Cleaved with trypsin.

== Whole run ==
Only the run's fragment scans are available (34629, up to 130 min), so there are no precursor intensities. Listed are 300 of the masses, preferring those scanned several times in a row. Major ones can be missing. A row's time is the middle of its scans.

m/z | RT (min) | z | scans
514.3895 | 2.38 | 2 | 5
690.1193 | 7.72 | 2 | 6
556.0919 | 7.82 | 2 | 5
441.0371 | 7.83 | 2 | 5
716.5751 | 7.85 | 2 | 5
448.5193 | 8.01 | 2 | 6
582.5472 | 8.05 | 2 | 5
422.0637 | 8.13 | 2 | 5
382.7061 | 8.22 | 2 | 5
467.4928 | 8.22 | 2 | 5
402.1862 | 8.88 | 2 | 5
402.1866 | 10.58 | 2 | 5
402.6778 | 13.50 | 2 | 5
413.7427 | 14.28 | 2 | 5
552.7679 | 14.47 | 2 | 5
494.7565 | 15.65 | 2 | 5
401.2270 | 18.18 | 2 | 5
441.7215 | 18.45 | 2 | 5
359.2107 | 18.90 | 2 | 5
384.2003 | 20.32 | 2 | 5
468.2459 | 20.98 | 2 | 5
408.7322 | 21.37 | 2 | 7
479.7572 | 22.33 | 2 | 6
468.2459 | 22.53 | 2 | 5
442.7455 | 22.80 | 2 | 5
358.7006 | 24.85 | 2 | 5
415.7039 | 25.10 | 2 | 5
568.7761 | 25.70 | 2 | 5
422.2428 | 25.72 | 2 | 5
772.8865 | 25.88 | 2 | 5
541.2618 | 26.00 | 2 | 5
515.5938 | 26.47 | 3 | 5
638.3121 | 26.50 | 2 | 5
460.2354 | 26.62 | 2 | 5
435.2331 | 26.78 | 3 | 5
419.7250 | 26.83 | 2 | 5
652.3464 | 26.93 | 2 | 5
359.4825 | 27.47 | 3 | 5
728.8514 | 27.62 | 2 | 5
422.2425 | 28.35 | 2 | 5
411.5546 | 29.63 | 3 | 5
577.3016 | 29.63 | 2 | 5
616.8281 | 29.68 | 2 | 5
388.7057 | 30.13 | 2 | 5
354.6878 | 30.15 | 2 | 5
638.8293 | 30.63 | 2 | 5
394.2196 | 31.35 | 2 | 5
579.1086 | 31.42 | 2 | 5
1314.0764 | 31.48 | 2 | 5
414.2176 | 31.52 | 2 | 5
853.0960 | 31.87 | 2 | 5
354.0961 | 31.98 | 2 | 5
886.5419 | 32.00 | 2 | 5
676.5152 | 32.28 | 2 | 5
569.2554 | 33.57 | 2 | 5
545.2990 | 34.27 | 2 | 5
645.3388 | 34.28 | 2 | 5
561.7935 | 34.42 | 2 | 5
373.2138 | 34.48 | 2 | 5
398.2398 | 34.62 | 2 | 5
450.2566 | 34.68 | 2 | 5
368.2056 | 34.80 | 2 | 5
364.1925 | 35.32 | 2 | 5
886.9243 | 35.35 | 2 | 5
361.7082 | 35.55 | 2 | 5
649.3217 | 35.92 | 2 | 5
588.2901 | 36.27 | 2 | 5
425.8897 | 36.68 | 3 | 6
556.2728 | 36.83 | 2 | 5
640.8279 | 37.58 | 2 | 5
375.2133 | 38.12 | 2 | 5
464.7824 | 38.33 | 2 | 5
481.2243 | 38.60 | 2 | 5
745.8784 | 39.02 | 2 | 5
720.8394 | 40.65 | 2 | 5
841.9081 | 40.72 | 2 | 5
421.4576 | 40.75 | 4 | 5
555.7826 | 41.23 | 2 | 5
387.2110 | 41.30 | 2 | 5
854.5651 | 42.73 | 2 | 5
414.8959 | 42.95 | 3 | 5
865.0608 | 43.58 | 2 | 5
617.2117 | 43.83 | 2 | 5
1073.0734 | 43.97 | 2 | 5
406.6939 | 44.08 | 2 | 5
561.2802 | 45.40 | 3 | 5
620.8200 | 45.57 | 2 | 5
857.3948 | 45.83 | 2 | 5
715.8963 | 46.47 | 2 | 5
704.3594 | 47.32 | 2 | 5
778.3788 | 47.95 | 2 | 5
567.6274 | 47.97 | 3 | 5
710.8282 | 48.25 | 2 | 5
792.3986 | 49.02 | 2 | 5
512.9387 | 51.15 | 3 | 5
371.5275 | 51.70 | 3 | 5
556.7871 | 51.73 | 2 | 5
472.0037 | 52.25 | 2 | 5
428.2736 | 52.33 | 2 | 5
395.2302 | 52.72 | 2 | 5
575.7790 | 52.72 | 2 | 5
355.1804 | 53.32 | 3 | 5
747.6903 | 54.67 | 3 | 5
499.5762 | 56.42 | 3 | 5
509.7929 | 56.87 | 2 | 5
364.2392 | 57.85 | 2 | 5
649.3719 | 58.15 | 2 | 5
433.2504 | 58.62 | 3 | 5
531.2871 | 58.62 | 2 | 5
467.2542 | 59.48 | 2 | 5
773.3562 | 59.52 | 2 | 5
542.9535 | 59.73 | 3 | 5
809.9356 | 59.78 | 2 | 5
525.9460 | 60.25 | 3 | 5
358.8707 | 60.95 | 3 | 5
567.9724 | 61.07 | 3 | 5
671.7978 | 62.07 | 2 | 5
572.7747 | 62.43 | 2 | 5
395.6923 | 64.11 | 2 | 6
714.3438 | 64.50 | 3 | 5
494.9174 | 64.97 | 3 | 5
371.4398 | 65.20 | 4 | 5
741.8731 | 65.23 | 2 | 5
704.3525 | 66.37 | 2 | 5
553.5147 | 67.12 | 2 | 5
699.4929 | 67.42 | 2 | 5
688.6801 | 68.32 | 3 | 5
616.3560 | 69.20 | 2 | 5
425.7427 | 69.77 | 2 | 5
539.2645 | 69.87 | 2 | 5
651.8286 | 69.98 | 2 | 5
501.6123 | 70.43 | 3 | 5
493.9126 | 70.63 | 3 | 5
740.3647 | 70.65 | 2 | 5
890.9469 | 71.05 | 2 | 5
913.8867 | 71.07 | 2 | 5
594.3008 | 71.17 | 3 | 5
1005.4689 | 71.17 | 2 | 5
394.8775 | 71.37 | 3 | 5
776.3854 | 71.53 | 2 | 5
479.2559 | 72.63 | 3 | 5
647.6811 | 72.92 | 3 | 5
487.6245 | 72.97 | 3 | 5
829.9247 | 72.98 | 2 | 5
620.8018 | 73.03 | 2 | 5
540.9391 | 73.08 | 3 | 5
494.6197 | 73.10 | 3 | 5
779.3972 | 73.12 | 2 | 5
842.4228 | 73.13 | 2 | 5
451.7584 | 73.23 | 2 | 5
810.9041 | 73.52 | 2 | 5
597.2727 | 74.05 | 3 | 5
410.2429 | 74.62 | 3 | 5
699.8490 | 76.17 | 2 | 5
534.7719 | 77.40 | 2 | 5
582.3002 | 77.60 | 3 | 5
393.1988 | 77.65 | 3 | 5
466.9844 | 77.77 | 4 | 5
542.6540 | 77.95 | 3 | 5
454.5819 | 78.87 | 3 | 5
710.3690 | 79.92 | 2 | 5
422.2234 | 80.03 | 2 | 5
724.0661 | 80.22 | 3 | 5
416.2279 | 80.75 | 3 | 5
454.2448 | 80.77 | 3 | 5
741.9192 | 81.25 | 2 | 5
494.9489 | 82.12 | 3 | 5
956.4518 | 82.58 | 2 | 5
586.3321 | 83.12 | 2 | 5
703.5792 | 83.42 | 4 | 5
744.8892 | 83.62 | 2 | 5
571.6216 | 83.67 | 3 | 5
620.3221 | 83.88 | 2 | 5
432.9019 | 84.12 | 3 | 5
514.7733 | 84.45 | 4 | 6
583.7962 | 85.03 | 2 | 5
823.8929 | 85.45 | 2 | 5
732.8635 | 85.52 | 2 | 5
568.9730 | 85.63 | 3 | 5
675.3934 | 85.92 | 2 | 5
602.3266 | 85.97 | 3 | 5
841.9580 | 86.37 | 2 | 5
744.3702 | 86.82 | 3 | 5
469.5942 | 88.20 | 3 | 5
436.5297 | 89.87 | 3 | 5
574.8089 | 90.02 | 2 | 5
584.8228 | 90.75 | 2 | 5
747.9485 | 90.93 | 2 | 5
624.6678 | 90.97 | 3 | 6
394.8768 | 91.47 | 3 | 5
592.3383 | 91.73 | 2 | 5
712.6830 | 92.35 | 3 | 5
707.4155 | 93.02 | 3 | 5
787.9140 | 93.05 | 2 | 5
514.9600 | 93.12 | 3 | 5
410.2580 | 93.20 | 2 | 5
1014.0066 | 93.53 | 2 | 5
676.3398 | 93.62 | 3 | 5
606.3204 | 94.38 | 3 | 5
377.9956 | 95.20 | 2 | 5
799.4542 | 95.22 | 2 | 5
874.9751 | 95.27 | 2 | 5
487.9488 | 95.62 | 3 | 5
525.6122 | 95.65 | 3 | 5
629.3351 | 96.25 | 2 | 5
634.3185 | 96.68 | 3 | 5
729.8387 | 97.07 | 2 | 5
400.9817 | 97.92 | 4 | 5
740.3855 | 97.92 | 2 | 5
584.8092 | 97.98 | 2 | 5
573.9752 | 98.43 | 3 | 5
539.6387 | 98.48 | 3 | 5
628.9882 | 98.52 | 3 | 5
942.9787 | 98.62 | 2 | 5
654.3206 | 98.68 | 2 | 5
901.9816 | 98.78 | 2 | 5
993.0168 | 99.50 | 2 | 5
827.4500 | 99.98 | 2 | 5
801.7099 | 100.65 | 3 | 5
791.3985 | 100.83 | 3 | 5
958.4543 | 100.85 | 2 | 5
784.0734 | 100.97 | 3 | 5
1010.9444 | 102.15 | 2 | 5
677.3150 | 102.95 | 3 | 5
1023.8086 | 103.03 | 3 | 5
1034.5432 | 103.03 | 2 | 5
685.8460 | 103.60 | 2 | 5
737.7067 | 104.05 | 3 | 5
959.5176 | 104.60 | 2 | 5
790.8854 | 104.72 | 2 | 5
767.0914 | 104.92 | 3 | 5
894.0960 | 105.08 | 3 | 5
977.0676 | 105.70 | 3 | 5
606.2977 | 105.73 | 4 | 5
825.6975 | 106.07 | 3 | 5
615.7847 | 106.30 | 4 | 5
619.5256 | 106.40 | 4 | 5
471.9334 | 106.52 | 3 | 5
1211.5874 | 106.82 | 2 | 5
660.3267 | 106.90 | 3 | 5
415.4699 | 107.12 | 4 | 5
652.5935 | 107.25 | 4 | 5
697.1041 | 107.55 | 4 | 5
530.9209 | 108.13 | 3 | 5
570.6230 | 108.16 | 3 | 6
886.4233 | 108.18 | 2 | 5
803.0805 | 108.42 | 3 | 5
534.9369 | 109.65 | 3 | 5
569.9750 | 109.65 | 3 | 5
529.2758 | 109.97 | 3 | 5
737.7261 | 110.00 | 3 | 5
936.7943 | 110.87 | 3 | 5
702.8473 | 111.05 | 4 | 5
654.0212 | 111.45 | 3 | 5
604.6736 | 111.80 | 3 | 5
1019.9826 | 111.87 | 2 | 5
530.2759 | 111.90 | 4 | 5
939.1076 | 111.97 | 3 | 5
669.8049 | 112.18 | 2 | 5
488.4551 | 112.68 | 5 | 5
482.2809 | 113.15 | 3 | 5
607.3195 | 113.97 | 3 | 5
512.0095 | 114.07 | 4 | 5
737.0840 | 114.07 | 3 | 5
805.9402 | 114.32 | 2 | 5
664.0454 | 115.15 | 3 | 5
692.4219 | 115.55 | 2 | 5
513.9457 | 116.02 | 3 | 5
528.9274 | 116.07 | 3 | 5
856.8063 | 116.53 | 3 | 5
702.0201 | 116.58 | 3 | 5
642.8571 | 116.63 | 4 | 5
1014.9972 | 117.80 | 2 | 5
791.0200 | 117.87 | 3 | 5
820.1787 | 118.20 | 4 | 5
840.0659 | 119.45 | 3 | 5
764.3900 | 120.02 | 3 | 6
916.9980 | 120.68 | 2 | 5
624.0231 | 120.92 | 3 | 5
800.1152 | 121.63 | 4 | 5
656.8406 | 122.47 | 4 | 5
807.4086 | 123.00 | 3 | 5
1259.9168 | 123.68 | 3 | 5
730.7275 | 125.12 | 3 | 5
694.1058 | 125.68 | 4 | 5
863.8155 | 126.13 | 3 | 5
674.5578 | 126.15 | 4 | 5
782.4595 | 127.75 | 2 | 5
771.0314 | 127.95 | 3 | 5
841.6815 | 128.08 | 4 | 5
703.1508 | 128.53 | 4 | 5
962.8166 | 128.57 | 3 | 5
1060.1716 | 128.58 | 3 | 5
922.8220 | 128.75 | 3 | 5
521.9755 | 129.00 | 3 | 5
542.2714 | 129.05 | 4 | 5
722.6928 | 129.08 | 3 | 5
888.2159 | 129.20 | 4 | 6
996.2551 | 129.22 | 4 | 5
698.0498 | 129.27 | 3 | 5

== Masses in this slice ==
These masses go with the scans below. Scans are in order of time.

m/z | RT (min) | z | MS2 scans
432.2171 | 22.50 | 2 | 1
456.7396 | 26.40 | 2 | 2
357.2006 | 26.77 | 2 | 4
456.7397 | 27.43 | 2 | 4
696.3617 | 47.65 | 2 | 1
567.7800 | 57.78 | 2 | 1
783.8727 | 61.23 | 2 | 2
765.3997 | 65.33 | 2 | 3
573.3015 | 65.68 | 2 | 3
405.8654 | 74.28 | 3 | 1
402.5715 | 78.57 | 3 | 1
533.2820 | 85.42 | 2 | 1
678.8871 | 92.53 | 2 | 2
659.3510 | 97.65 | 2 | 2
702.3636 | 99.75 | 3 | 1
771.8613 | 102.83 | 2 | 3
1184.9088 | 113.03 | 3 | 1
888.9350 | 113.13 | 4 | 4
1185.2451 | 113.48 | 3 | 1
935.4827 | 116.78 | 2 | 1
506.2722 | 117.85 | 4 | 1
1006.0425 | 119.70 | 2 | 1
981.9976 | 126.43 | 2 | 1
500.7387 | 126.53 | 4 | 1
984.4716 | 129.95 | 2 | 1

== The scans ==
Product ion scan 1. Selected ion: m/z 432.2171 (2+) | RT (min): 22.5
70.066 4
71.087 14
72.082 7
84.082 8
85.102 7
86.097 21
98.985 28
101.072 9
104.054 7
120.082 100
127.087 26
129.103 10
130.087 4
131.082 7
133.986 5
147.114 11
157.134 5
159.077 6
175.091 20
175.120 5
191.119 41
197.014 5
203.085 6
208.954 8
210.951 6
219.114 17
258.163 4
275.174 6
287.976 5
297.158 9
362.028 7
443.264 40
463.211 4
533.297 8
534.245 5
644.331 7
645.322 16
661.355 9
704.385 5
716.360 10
Peak labels: 147.114 y1 +K; 275.174 y2 +Q; 443.264 y4 +PA; 645.322 y6 +SD; 716.360 y7 +A; 219.114 b2 +FA; 129.103 y1-H2O; 130.087 y1-NH3; 191.119 a2; 131.082 int AS-CO; 159.077 int AS; 297.158 int PAQ; 70.066 imm. P; 84.082 imm. K-NH3; 101.072 imm. Q; 120.082 imm. F
Potential peptides:
#1 FASDPAQK | confident, 99%

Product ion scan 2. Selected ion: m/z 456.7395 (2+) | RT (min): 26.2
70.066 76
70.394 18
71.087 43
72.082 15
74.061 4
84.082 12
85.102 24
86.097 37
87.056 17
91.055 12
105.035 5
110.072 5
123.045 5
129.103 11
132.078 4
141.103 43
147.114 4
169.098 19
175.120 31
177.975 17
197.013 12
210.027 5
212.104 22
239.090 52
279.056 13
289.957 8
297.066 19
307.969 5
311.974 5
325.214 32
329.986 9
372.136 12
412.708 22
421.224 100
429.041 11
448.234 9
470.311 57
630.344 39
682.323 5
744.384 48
Peak labels: 175.120 y1 +R; 470.311 y4 +PVV; 630.344 y5 +C(+57.02); 744.384 y6 +N; 421.224 y7 2+ +P; 169.098 b2 +AP; 412.708 y7-NH3 2+; 141.103 a2; 212.104 int PN; 372.136 int PNC(+57.02); 70.066 imm. P; 72.082 imm. V; 87.056 imm. N
Potential peptides:
#1 APNC(+57.02)PVVR | confident, 99%

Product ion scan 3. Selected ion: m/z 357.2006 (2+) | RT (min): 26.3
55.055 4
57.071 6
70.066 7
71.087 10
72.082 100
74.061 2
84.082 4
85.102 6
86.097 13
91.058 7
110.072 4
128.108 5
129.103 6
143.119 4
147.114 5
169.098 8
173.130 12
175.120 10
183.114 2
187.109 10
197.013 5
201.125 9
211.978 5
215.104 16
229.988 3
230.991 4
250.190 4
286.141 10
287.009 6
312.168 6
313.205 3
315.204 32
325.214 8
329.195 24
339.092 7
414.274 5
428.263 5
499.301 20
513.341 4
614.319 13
Peak labels: 175.120 y1 +R; 329.195 y3 +PG; 428.263 y4 +V; 499.301 y5 +A; 215.104 b2 +VD; 286.141 b3 +A; 312.168 y3-NH3; 187.109 a2; 70.066 imm. P; 72.082 imm. V
Potential peptides:
#1 VDAVPGR | confident, 99%

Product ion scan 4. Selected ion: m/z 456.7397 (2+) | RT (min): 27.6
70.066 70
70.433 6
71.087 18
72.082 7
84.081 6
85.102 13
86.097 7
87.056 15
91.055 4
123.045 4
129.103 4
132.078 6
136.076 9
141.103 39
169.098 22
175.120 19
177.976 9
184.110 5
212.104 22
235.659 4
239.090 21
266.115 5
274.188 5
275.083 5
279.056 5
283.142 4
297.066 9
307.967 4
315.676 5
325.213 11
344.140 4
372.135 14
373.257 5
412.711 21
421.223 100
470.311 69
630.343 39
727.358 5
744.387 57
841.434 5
The same precursor as scan 2. The peaks in common include scan 2's b2, y1, y4, y5, y6 and y7 2+.
Peak labels: 175.120 y1 +R; 274.188 y2 +V; 373.257 y3 +V; 470.311 y4 +P; 235.659 y4 2+; 630.343 y5 +C(+57.02); 315.676 y5 2+; 744.387 y6 +N; 841.434 y7 +P; 421.223 y7 2+; 169.098 b2 +AP; 283.142 b3 +N; 727.358 y6-NH3; 412.711 y7-NH3 2+; 266.115 b3-NH3; 141.103 a2; 184.110 int PN-CO; 212.104 int PN; 275.083 int NC(+57.02); 372.135 int PNC(+57.02); 70.066 imm. P; 72.082 imm. V; 87.056 imm. N
Potential peptides:
#1 APNC(+57.02)PVVR | confident, 99%

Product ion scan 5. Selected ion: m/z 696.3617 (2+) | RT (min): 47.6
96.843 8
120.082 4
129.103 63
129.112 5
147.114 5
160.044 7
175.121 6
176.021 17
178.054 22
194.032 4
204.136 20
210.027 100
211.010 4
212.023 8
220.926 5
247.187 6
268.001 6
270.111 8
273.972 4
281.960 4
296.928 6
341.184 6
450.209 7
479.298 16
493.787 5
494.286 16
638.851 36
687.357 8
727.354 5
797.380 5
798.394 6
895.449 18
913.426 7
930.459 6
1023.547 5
Peak labels: 147.114 y1 +K; 204.136 y2 +G; 479.298 y4 +FK; 895.449 y8; 1023.547 y9 +K; 638.851 y12 2+ +GPV; 270.111 b3 +DGP; 727.354 b7; 798.394 b8 +A; 913.426 b9 +D; 129.103 y1-H2O; 687.357 precursor-H2O 2+; 120.082 imm. F
Potential peptides:
#1 DGPVKTEADFKGK | confident, 99%

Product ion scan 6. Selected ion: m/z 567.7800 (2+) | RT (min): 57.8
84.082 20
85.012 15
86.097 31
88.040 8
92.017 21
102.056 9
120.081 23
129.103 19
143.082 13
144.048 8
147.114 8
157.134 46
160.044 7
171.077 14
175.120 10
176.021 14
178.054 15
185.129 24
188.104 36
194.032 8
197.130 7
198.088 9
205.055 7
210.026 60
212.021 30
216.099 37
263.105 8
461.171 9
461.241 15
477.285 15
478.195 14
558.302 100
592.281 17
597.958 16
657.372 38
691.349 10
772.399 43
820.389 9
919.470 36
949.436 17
Peak labels: 175.120 y1 +R; 558.302 y5; 657.372 y6 +V; 772.399 y7 +D; 919.470 y8 +F; 216.099 b2 +NT; 478.195 b4 +FD; 198.088 b2-H2O; 461.171 b4-NH3; 188.104 a2; 197.130 int VP; 263.105 int FD; 88.040 imm. D; 120.081 imm. F
Potential peptides:
#1 NTFDVPTQGR | confident, 99%

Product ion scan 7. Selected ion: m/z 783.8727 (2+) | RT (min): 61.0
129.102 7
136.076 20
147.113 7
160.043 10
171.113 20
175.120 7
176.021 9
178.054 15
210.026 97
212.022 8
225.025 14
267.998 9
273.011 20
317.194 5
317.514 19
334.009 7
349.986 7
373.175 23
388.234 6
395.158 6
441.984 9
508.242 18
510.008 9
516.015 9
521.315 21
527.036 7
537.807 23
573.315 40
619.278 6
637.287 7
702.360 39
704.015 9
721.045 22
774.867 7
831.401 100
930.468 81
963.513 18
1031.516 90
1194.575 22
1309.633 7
Peak labels: 175.120 y1 +R; 317.194 y3 +AA; 388.234 y4 +A; 573.315 y6 +GQ; 702.360 y7 +E; 831.401 y8 +E; 930.468 y9 +V; 1031.516 y10 +T; 1194.575 y11 +Y; 171.113 b2 +LG; 373.175 b4 +SD; 637.287 b6 +YT; 619.278 b6-H2O; 774.867 precursor-H2O 2+; 136.076 imm. Y
Potential peptides:
#1 LGSDYTVEEGQAAAR | confident, 99%

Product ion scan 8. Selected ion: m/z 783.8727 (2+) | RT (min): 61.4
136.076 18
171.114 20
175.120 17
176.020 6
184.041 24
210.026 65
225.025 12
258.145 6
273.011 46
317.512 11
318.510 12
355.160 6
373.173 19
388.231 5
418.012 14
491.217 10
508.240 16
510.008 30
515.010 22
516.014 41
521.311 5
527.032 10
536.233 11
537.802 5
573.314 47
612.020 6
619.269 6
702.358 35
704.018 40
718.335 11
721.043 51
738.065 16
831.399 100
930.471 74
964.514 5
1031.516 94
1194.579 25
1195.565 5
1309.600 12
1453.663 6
The same precursor as scan 7 and at about the same time. Recurring here: scan 7's y1, y4, y6, y7, y8, y9, y10 and y11.
Peak labels: 175.120 y1 +R; 388.231 y4 +AAA; 573.314 y6 +GQ; 702.358 y7 +E; 831.399 y8 +E; 930.471 y9 +V; 1031.516 y10 +T; 1194.579 y11 +Y; 1309.600 y12 +D; 1453.663 y14 +GS; 171.114 b2 +LG; 258.145 b3 +S; 373.173 b4 +D; 536.233 b5 +Y; 355.160 b4-H2O; 619.269 b6-H2O; 718.335 b7-H2O; 508.240 a5; 136.076 imm. Y
Potential peptides:
#1 LGSDYTVEEGQAAAR | confident, 99%

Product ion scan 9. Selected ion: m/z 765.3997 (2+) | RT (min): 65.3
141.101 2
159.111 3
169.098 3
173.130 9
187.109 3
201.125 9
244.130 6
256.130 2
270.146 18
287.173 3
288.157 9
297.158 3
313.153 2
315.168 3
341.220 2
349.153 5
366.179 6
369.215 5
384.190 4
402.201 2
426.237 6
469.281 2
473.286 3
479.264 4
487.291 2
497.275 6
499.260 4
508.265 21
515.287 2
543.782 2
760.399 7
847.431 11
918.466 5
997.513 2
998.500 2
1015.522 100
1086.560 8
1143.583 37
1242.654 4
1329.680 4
Peak labels: 473.286 y4; 760.399 y7 +GTE; 847.431 y8 +S; 918.466 y9 +A; 1015.522 y10 +P; 508.265 y10 2+; 1086.560 y11 +A; 543.782 y11 2+; 1143.583 y12 +G; 1242.654 y13 +V; 1329.680 y14 +S; 201.125 b2 +SL; 288.157 b3 +S; 515.287 b6 +VGA; 997.513 y10-H2O; 998.500 y10-NH3; 499.260 y10-H2O 2+; 270.146 b3-H2O; 369.215 b4-H2O; 426.237 b5-H2O; 497.275 b6-H2O; 173.130 a2; 487.291 a6; 169.098 int AP; 187.109 int SV; 244.130 int SVG; 256.130 int PAS; 297.158 int GAPA; 313.153 int PASG; 315.168 int SVGA
Potential peptides:
#1 SLSVGAPASGTELNAR | confident, 99%

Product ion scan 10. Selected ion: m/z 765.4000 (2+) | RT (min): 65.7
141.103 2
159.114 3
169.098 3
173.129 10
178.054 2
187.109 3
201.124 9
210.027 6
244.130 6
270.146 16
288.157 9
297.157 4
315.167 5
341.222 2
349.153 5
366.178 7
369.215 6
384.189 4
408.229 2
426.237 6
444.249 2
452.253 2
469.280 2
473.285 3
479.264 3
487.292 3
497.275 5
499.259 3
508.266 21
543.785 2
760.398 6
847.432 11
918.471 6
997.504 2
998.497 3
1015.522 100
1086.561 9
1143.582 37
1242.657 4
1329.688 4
The same precursor as scan 9 and at about the same time. Shared peaks include scan 9's y9, y10, y10 2+, y11, y11 2+, y12, y13 and y14.
Peak labels: 473.285 y4; 760.398 y7 +GTE; 847.432 y8 +S; 918.471 y9 +A; 1015.522 y10 +P; 508.266 y10 2+; 1086.561 y11 +A; 543.785 y11 2+; 1143.582 y12 +G; 1242.657 y13 +V; 1329.688 y14 +S; 201.124 b2 +SL; 288.157 b3 +S; 444.249 b5 +VG; 997.504 y10-H2O; 998.497 y10-NH3; 499.259 y10-H2O 2+; 270.146 b3-H2O; 369.215 b4-H2O; 426.237 b5-H2O; 497.275 b6-H2O; 173.129 a2; 141.103 int AP-CO; 159.114 int SV-CO; 169.098 int AP; 187.109 int SV; 244.130 int SVG; 297.157 int GAPA; 315.167 int SVGA
Potential peptides:
#1 SLSVGAPASGTELNAR | confident, 99%

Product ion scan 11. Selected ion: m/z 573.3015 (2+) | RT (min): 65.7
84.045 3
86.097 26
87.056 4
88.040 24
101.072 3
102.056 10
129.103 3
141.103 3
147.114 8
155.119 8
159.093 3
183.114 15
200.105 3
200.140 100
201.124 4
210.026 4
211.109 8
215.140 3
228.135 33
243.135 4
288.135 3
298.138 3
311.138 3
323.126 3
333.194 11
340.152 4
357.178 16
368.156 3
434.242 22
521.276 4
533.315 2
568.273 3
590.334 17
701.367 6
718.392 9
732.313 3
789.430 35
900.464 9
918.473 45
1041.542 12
Peak labels: 147.114 y1 +K; 333.194 y2 +W; 434.242 y3 +T; 533.315 y4 +V; 590.334 y5 +G; 718.392 y6 +Q; 789.430 y7 +A; 918.473 y8 +E; 228.135 b2 +NL; 357.178 b3 +E; 129.103 y1-H2O; 701.367 y6-NH3; 900.464 y8-H2O; 211.109 b2-NH3; 340.152 b3-NH3; 87.056 a1; 200.140 a2; 183.114 int VT-H2O; 200.105 int AQ; 201.124 int VT; 215.140 int LE-CO; 243.135 int LE; 288.135 int TW; 84.045 imm. E-H2O; 86.097 imm. L/I; 101.072 imm. Q; 102.056 imm. E; 159.093 imm. W
Potential peptides:
#1 NLEAQGVTWK | confident, 99%

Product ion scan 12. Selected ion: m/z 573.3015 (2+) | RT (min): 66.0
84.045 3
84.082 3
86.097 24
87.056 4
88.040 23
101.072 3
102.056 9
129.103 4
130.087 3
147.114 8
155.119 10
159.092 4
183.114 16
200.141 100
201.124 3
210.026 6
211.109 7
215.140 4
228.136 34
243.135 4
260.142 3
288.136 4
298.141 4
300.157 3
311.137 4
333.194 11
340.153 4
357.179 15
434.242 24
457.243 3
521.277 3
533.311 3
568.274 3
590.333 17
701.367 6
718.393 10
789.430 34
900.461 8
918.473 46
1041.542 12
Same precursor as scan 11 and at about the same time. Recurring here: scan 11's y1, y2, y3, y4, y5, y6, y7 and y8.
Peak labels: 147.114 y1 +K; 333.194 y2 +W; 434.242 y3 +T; 533.311 y4 +V; 590.333 y5 +G; 718.393 y6 +Q; 789.430 y7 +A; 918.473 y8 +E; 228.136 b2 +NL; 357.179 b3 +E; 129.103 y1-H2O; 130.087 y1-NH3; 701.367 y6-NH3; 900.461 y8-H2O; 211.109 b2-NH3; 340.153 b3-NH3; 87.056 a1; 200.141 a2; 183.114 int VT-H2O; 201.124 int VT; 215.140 int LE-CO; 243.135 int LE; 260.142 int TW-CO; 288.136 int TW; 84.045 imm. E-H2O; 84.082 imm. K-NH3; 86.097 imm. L/I; 101.072 imm. Q; 102.056 imm. E; 159.092 imm. W
Potential peptides:
#1 NLEAQGVTWK | confident, 99%

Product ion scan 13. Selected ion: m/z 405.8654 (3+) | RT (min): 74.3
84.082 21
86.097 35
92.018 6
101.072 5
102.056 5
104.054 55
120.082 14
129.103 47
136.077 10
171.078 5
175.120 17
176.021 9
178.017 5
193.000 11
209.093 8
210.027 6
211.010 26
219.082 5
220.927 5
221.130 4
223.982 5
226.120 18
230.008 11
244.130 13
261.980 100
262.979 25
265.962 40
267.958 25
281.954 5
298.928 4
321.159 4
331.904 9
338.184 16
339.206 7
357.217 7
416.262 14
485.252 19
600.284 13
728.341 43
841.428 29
Peak labels: 175.120 y1 +R; 338.184 y2 +Y; 485.252 y3 +F; 600.284 y4 +D; 728.341 y6 +GA; 841.428 y7 +I; 321.159 y2-NH3; 219.082 a2; 357.217 int DKI; 84.082 imm. K-NH3; 86.097 imm. L/I; 104.054 imm. M; 120.082 imm. F; 136.077 imm. Y
Potential peptides:
#1 MDKIGADFYR | confident, 99%

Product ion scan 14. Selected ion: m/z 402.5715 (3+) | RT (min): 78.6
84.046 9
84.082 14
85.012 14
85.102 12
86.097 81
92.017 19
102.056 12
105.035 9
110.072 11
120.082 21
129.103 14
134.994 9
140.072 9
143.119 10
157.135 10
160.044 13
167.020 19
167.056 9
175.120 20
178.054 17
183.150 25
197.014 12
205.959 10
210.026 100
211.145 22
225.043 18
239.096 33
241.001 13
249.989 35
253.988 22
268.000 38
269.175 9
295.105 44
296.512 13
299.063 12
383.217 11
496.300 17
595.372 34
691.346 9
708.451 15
Peak labels: 175.120 y1 +R; 383.217 y3 +HA; 496.300 y4 +I; 595.372 y5 +V; 708.451 y6 +L; 102.056 a1; 84.046 imm. E-H2O; 86.097 imm. L/I; 110.072 imm. H
Potential peptides:
#1 ETGLPLVIHAR | confident, 99%

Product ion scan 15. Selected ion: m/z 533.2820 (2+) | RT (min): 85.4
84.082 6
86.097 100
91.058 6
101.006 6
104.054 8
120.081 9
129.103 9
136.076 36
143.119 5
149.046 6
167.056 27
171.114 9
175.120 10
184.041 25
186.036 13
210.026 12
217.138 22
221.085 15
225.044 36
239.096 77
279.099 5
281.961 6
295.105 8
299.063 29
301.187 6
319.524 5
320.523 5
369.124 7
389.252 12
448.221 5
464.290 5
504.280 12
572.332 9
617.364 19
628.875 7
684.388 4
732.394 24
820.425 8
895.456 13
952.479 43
Peak labels: 175.120 y1 +R; 504.280 y4 +TLD; 617.364 y5 +L; 732.394 y6 +D; 895.456 y7 +Y; 171.114 b2 +AV; 143.119 a2; 86.097 imm. L/I; 136.076 imm. Y
Potential peptides:
#1 AVYDLTLDR | probable, 90%

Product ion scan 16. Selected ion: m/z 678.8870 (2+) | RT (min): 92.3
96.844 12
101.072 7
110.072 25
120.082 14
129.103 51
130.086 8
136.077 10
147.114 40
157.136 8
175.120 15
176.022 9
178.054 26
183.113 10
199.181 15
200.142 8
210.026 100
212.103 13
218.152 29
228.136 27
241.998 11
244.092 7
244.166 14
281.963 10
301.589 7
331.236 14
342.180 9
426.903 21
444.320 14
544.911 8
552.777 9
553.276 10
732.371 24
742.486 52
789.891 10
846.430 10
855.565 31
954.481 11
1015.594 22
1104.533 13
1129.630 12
Peak labels: 147.114 y1 +K; 218.152 y2 +A; 331.236 y3 +L; 444.320 y4 +L; 742.486 y7 +GQI; 855.565 y8 +L; 1015.594 y9 +C(+57.02); 1129.630 y10 +N; 228.136 b2 +IN; 342.180 b3 +N; 129.103 y1-H2O; 130.086 y1-NH3; 200.142 a2; 101.072 imm. Q
Potential peptides:
#1 INNC(+57.02)LGQILLAK | confident, 99%

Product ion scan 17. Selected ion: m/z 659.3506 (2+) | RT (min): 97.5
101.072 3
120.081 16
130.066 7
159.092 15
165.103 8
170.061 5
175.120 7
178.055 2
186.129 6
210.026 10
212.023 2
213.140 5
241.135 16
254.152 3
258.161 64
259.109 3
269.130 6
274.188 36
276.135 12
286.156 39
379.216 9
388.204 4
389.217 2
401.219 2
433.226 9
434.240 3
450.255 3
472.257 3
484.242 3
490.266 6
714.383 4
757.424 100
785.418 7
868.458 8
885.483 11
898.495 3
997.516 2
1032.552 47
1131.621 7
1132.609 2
Peak labels: 175.120 y1 +R; 274.188 y2 +V; 389.217 y3 +D; 490.266 y4 +T; 757.424 y7 +PGI; 379.216 y7 2+; 885.483 y8 +Q; 1032.552 y9 +F; 1131.621 y10 +V; 286.156 b2 +WV; 433.226 b3 +F; 472.257 y4-H2O; 868.458 y8-NH3; 434.240 y8-H2O 2+; 258.161 a2; 276.135 int FQ; 484.242 int PGITD; 101.072 imm. Q; 120.081 imm. F; 159.092 imm. W
Potential peptides:
#1 WVFQPGITDVR | confident, 99%

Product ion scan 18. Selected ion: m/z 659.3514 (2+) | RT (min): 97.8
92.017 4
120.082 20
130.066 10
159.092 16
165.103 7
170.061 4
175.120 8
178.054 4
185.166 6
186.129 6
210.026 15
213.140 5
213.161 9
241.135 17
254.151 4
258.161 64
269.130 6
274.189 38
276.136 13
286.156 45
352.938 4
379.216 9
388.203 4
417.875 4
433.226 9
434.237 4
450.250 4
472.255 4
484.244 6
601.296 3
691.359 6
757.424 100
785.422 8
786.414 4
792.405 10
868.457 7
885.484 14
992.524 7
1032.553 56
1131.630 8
The same precursor as scan 17 and at about the same time. Recurring here: scan 17's b3, y1, y2, y7, y7 2+, y8, y9 and y10.
Peak labels: 175.120 y1 +R; 274.189 y2 +V; 757.424 y7; 379.216 y7 2+; 885.484 y8 +Q; 1032.553 y9 +F; 1131.630 y10 +V; 286.156 b2 +WV; 433.226 b3 +F; 472.255 y4-H2O; 868.457 y8-NH3; 434.237 y8-H2O 2+; 258.161 a2; 276.136 int FQ; 484.244 int PGITD; 120.082 imm. F; 159.092 imm. W
Potential peptides:
#1 WVFQPGITDVR | confident, 99%

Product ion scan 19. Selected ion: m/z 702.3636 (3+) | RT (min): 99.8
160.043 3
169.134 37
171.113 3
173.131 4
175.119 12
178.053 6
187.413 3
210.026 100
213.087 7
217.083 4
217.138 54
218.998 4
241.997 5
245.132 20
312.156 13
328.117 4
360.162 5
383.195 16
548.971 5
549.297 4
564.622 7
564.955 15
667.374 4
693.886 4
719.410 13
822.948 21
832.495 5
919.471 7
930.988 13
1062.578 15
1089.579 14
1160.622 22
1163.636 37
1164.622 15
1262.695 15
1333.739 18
Peak labels: 175.119 y1 +R; 719.410 y6; 832.495 y7 +L; 1062.578 y9 +TE; 1163.636 y10 +T; 1262.695 y11 +V; 1333.739 y12 +A; 667.374 y12 2+; 822.948 y15 2+ +PDV; 930.988 y17 2+ +DT; 245.132 b2 +LM; 360.162 b3 +D; 217.138 a2; 171.113 int VA; 213.087 int PD; 217.083 int DT; 312.156 int PDV; 383.195 int PDVA
Potential peptides:
#1 LMDTPDVAVTTELSDTKIR | confident, 99%

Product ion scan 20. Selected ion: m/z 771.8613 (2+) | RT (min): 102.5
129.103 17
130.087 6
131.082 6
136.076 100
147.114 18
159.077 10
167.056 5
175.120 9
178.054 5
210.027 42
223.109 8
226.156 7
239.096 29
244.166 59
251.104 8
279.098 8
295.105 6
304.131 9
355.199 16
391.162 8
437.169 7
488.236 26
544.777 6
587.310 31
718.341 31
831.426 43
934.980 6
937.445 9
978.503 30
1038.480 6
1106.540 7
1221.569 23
Peak labels: 147.114 y1 +K; 244.166 y2 +P; 488.236 y4 +DE; 587.310 y5 +V; 718.341 y6 +M; 831.426 y7 +L; 978.503 y8 +F; 1106.540 y9 +Q; 1221.569 y10 +D; 159.077 b2 +AS; 437.169 b4 +YD; 129.103 y1-H2O; 130.087 y1-NH3; 226.156 y2-H2O; 355.199 y3-H2O; 544.777 y9-H2O 2+; 304.131 b3-H2O; 1038.480 b9-NH3; 131.082 a2; 223.109 int SY-CO; 251.104 int SY; 279.098 int YD; 391.162 int DQF; 136.076 imm. Y
Potential peptides:
#1 ASYDQFLMVDEPK | confident, 99%

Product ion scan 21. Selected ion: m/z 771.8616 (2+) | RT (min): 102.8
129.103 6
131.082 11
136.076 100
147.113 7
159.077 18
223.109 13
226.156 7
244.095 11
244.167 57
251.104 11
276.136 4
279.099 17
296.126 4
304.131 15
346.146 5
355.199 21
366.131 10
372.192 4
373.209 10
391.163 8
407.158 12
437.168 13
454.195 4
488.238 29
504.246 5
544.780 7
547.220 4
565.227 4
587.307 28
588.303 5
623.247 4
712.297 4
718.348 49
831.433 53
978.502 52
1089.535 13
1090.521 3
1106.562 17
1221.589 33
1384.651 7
Same precursor as scan 20 and at about the same time. The peaks in common include scan 20's y2, y4, y5, y6, y7, y8, y9 and y10.
Peak labels: 147.113 y1 +K; 244.167 y2 +P; 373.209 y3 +E; 488.238 y4 +D; 587.307 y5 +V; 718.348 y6 +M; 831.433 y7 +L; 978.502 y8 +F; 1106.562 y9 +Q; 1221.589 y10 +D; 1384.651 y11 +Y; 159.077 b2 +AS; 437.168 b4 +YD; 565.227 b5 +Q; 712.297 b6 +F; 129.103 y1-H2O; 226.156 y2-H2O; 355.199 y3-H2O; 1089.535 y9-NH3; 544.780 y9-H2O 2+; 304.131 b3-H2O; 547.220 b5-H2O; 131.082 a2; 223.109 int SY-CO; 244.095 int DQ; 251.104 int SY; 276.136 int QF; 279.099 int YD; 346.146 int MVD; 366.131 int SYD; 391.163 int DQF; 407.158 int YDQ; 504.246 int DQFL; 136.076 imm. Y
Potential peptides:
#1 ASYDQFLMVDEPK | confident, 99%

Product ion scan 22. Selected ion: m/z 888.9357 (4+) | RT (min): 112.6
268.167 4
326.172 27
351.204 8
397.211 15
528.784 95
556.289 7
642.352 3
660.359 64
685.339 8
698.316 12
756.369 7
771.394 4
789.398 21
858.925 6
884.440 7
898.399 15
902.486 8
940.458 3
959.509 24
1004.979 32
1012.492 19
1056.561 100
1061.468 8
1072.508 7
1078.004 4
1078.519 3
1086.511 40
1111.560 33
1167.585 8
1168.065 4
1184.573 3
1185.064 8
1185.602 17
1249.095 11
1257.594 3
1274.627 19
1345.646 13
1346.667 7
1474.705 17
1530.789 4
Peak labels: 660.359 y6; 789.398 y7 +E; 902.486 y8 +L; 959.509 y9 +G; 1056.561 y10 +P; 528.784 y10 2+; 1185.602 y11 +E; 556.289 b5; 685.339 b6 +E; 756.369 b7 +A; 1012.492 b9 +QQ; 1111.560 b10 +V; 1274.627 b11 +Y; 1474.705 b13 +AE; 858.925 b15 2+ +KN; 940.458 b16 2+ +Y; 1004.979 b17 2+ +E; 1086.511 b18 2+ +Y; 1184.573 b20 2+ +PV; 1249.095 b21 2+ +E; 642.352 y6-H2O; 771.394 y7-H2O; 1167.585 y11-H2O; 1257.594 b11-NH3; 1078.004 b18-NH3 2+; 268.167 int PGL; 326.172 int PVE; 397.211 int EPGL; 1185.064 b20 2+ isotope
Potential peptides:
#1 FLASHEAQQVYAEKNYEYPVEPGLEPSETVK | confident, 99%

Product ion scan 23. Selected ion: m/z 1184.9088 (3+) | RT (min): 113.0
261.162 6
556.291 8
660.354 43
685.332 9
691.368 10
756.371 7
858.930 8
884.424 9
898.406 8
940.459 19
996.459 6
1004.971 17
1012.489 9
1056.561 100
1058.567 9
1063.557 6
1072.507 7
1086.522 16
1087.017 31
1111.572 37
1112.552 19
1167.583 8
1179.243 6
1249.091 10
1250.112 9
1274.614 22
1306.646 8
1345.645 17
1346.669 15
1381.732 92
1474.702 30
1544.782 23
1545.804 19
Same neutral mass as scan 22, at another charge and at about the same time. Shared peaks include that scan's b13, b15 2+, b16 2+, b17 2+, b18 2+, b21 2+, y6 and y10.
Peak labels: 660.354 y6; 1056.561 y10; 1381.732 y13 +PVE; 691.368 y13 2+; 1544.782 y14 +Y; 261.162 b2 +FL; 556.291 b5 +ASH; 685.332 b6 +E; 756.371 b7 +A; 884.424 b8 +Q; 1012.489 b9 +Q; 1111.572 b10 +V; 1274.614 b11 +Y; 1345.645 b12 +A; 1474.702 b13 +E; 858.930 b15 2+ +KN; 940.459 b16 2+ +Y; 1004.971 b17 2+ +E; 1086.522 b18 2+ +Y; 1249.091 b21 2+ +PVE; 1167.583 y11-H2O; 996.459 b17-NH3 2+; 1179.243 precursor-NH3 3+; 1087.017 b18 2+ isotope
Potential peptides:
#1 FLASHEAQQVYAEKNYEYPVEPGLEPSETVK | confident, 99%

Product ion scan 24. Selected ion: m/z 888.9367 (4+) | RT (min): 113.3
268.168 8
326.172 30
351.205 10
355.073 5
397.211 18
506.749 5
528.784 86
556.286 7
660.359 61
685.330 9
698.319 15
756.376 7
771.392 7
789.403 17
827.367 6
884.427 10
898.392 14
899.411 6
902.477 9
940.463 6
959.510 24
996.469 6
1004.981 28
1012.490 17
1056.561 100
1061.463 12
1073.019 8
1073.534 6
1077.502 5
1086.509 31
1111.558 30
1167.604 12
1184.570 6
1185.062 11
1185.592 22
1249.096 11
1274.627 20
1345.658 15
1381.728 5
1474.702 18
The same precursor as scan 22. Shared peaks include scan 22's b18 2+, b20 2+, b21 2+, y6, y7, y9, y10 and y10 2+.
Peak labels: 660.359 y6; 789.403 y7 +E; 959.510 y9 +GL; 1056.561 y10 +P; 528.784 y10 2+; 1381.728 y13 +PVE; 556.286 b5; 685.330 b6 +E; 756.376 b7 +A; 884.427 b8 +Q; 1012.490 b9 +Q; 506.749 b9 2+; 1111.558 b10 +V; 1274.627 b11 +Y; 1345.658 b12 +A; 1474.702 b13 +E; 940.463 b16 2+ +KNY; 1004.981 b17 2+ +E; 1086.509 b18 2+ +Y; 1184.570 b20 2+ +PV; 1249.096 b21 2+ +E; 771.392 y7-H2O; 1167.604 y11-H2O; 996.469 b17-NH3 2+; 1077.502 b18-H2O 2+; 268.168 int PGL; 326.172 int PVE; 397.211 int EPGL; 1185.062 b20 2+ isotope
Potential peptides:
#1 FLASHEAQQVYAEKNYEYPVEPGLEPSETVK | confident, 99%

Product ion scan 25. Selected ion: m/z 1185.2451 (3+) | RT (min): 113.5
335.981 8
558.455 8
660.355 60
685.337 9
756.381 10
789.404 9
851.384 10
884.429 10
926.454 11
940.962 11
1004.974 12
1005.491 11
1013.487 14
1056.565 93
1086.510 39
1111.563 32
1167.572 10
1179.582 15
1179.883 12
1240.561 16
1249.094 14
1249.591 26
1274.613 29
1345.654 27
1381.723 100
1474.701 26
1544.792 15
Peak labels: 660.355 y6; 789.404 y7 +E; 1056.565 y10 +PGL; 1381.723 y13 +PVE; 1544.792 y14 +Y; 685.337 b6; 756.381 b7 +A; 884.429 b8 +Q; 1111.563 b10 +QV; 1274.613 b11 +Y; 1345.654 b12 +A; 1474.701 b13 +E; 1004.974 b17 2+; 1086.510 b18 2+ +Y; 1249.094 b21 2+ +PVE; 1167.572 y11-H2O; 1240.561 b21-NH3 2+; 1249.591 b21 2+ isotope
Potential peptides:
#1 FLASHEAQQVYAEKNYEYPVEPGLEPSETVK selected as M+1 | probable, 90%

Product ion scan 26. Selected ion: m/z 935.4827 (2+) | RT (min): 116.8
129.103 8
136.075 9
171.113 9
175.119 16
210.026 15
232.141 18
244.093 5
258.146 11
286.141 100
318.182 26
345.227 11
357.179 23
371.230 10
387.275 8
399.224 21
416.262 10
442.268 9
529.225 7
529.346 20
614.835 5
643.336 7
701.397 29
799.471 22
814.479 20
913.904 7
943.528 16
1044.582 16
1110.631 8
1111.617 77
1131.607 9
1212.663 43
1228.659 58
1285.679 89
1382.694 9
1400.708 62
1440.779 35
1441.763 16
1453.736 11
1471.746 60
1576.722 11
Peak labels: 175.119 y1 +R; 232.141 y2 +G; 345.227 y3 +L; 416.262 y4 +A; 529.346 y5 +L; 701.397 y7 +GD; 814.479 y8 +L; 943.528 y9 +E; 1044.582 y10 +T; 1131.607 y11 +S; 1228.659 y12 +P; 614.835 y12 2+; 1285.679 y13 +G; 643.336 y13 2+; 1400.708 y14 +D; 1471.746 y15 +A; 286.141 b3 +GDI; 399.224 b4 +I; 1382.694 y14-H2O; 1453.736 y15-H2O; 258.146 a3; 371.230 a4; 171.113 int LG; 244.093 int ADG; 357.179 int IADG
Potential peptides:
#1 GDIIADGPSTELGDLALGR | confident, 99%

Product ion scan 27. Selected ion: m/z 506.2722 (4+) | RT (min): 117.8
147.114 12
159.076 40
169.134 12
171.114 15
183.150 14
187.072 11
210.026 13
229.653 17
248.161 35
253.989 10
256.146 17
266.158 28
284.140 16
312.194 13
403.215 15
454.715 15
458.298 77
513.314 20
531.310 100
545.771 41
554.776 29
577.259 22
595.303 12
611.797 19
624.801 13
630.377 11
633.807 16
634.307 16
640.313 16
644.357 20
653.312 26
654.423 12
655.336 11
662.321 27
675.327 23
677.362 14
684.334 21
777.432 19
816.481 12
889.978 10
Peak labels: no ion series assigned
Potential peptides: none found

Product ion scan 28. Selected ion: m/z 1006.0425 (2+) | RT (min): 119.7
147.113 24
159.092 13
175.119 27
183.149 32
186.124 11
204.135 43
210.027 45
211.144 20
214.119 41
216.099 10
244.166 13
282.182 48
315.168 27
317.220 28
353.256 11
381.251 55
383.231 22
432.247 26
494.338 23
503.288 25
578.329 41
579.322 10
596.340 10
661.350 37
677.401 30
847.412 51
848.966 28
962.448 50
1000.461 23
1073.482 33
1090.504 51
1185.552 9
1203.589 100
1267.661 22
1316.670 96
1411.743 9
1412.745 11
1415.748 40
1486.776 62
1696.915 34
Peak labels: 147.113 y1 +K; 204.135 y2 +G; 317.220 y3 +I; 432.247 y4 +D; 503.288 y5 +A; 661.350 y7 +SA; 847.412 y9 +GE; 962.448 y10 +D; 1090.504 y11 +Q; 1203.589 y12 +L; 1316.670 y13 +L; 1415.748 y14 +V; 1486.776 y15 +A; 1696.915 y17 +PI; 848.966 y17 2+; 214.119 b2 +VN; 315.168 b3 +T; 596.340 b6 +PIA; 1073.482 y11-NH3; 578.329 b6-H2O; 579.322 b6-NH3; 677.401 b7-H2O; 186.124 a2; 183.149 int PI-CO; 211.144 int PI; 216.099 int NT; 282.182 int PIA; 381.251 int PIAV; 383.231 int TPIA; 494.338 int PIAVL
Potential peptides:
#1 VNTPIAVLLQDGESAADIGK | confident, 99%

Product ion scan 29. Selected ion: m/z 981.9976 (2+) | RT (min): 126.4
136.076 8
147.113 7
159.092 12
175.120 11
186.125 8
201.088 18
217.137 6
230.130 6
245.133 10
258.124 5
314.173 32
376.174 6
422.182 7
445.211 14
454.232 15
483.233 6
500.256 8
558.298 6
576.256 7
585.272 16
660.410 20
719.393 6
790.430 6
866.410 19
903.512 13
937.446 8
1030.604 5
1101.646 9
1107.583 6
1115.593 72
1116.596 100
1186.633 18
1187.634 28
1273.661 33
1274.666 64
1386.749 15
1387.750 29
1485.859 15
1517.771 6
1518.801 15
Peak labels: 175.120 y1 +R; 422.182 y3 +C(+57.02)S; 719.393 y6 +ALL; 790.430 y7 +A; 903.512 y8 +L; 1115.593 y10 +PD; 558.298 y10 2+; 1186.633 y11 +A; 1273.661 y12 +S; 1386.749 y13 +L; 201.088 b2 +AE; 314.173 b3 +L; 445.211 b4 +M; 576.256 b5 +M; 376.174 int LMM; 1116.596 y10 isotope; 1187.634 y11 isotope; 1274.666 y12 isotope; 1387.750 y13 isotope
Potential peptides:
#1 AELMMLSAPDLAALLC(+57.02)SR selected as M+1 | confident, 99%

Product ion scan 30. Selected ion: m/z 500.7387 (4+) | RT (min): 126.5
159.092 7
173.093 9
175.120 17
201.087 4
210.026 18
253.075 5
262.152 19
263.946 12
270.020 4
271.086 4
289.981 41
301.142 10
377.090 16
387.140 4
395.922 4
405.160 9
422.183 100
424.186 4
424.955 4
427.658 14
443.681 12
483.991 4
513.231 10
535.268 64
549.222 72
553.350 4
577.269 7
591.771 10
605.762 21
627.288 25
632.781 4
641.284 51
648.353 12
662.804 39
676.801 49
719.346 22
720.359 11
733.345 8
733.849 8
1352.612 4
Peak labels: 175.120 y1 +R; 262.152 y2 +S; 422.183 y3 +C(+57.02); 535.268 y4 +L; 648.353 y5 +L; 577.269 y10 2+; 201.087 b2 +AE; 405.160 y3-NH3; 173.093 a2
Potential peptides:
#1 AELMMLSAPDLAALLC(+57.02)SR with a calcium ion in place of two protons (+37.947 Da) (unlocalised) | possible, 40%

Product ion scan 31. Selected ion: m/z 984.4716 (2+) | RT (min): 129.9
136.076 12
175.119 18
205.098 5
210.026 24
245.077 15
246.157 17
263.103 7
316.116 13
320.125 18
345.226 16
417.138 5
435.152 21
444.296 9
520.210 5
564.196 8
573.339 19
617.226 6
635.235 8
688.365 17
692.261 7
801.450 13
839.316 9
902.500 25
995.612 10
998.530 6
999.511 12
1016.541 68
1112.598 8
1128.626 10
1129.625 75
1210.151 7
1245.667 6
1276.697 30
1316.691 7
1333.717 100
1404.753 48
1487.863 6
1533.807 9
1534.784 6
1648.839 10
Peak labels: 175.119 y1 +R; 246.157 y2 +A; 345.226 y3 +V; 444.296 y4 +V; 573.339 y5 +E; 688.365 y6 +D; 801.450 y7 +L; 902.500 y8 +T; 1016.541 y9 +N; 1129.625 y10 +L; 1276.697 y11 +F; 1333.717 y12 +G; 1404.753 y13 +A; 1533.807 y14 +E; 1648.839 y15 +D; 320.125 b3 +DGF; 435.152 b4 +D; 564.196 b5 +E; 635.235 b6 +A; 692.261 b7 +G; 998.530 y9-H2O; 999.511 y9-NH3; 1112.598 y10-NH3; 1316.691 y12-NH3; 417.138 b4-H2O; 617.226 b6-H2O; 205.098 int GF; 245.077 int DE; 263.103 int FD; 316.116 int DEA
Potential peptides:
#1 DGFDEAGFLNTLDEVVAR | confident, 99%

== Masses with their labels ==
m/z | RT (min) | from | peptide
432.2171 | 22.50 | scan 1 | FASDPAQK
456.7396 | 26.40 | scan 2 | APNC(+57.02)PVVR
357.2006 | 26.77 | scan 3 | VDAVPGR
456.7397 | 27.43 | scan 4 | APNC(+57.02)PVVR
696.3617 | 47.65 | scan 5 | DGPVKTEADFKGK
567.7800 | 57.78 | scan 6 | NTFDVPTQGR
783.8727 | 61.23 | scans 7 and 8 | LGSDYTVEEGQAAAR
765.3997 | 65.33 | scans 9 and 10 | SLSVGAPASGTELNAR
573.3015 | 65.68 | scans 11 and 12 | NLEAQGVTWK
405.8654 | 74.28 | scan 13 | MDKIGADFYR
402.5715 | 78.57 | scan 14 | ETGLPLVIHAR
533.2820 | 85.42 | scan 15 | AVYDLTLDR
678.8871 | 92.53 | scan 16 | INNC(+57.02)LGQILLAK
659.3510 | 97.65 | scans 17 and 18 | WVFQPGITDVR
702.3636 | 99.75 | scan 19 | LMDTPDVAVTTELSDTKIR
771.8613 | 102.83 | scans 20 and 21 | ASYDQFLMVDEPK
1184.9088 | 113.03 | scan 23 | FLASHEAQQVYAEKNYEYPVEPGLEPSETVK
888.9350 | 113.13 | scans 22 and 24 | FLASHEAQQVYAEKNYEYPVEPGLEPSETVK
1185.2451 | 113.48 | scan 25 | FLASHEAQQVYAEKNYEYPVEPGLEPSETVK selected as M+1
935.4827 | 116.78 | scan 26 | GDIIADGPSTELGDLALGR
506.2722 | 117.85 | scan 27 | no label
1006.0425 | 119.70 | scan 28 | VNTPIAVLLQDGESAADIGK
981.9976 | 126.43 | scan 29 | AELMMLSAPDLAALLC(+57.02)SR selected as M+1
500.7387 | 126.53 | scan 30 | AELMMLSAPDLAALLC(+57.02)SR, carrying a calcium ion in place of two protons (+37.947 Da) at an undetermined site (only a guess)
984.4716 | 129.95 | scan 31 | DGFDEAGFLNTLDEVVAR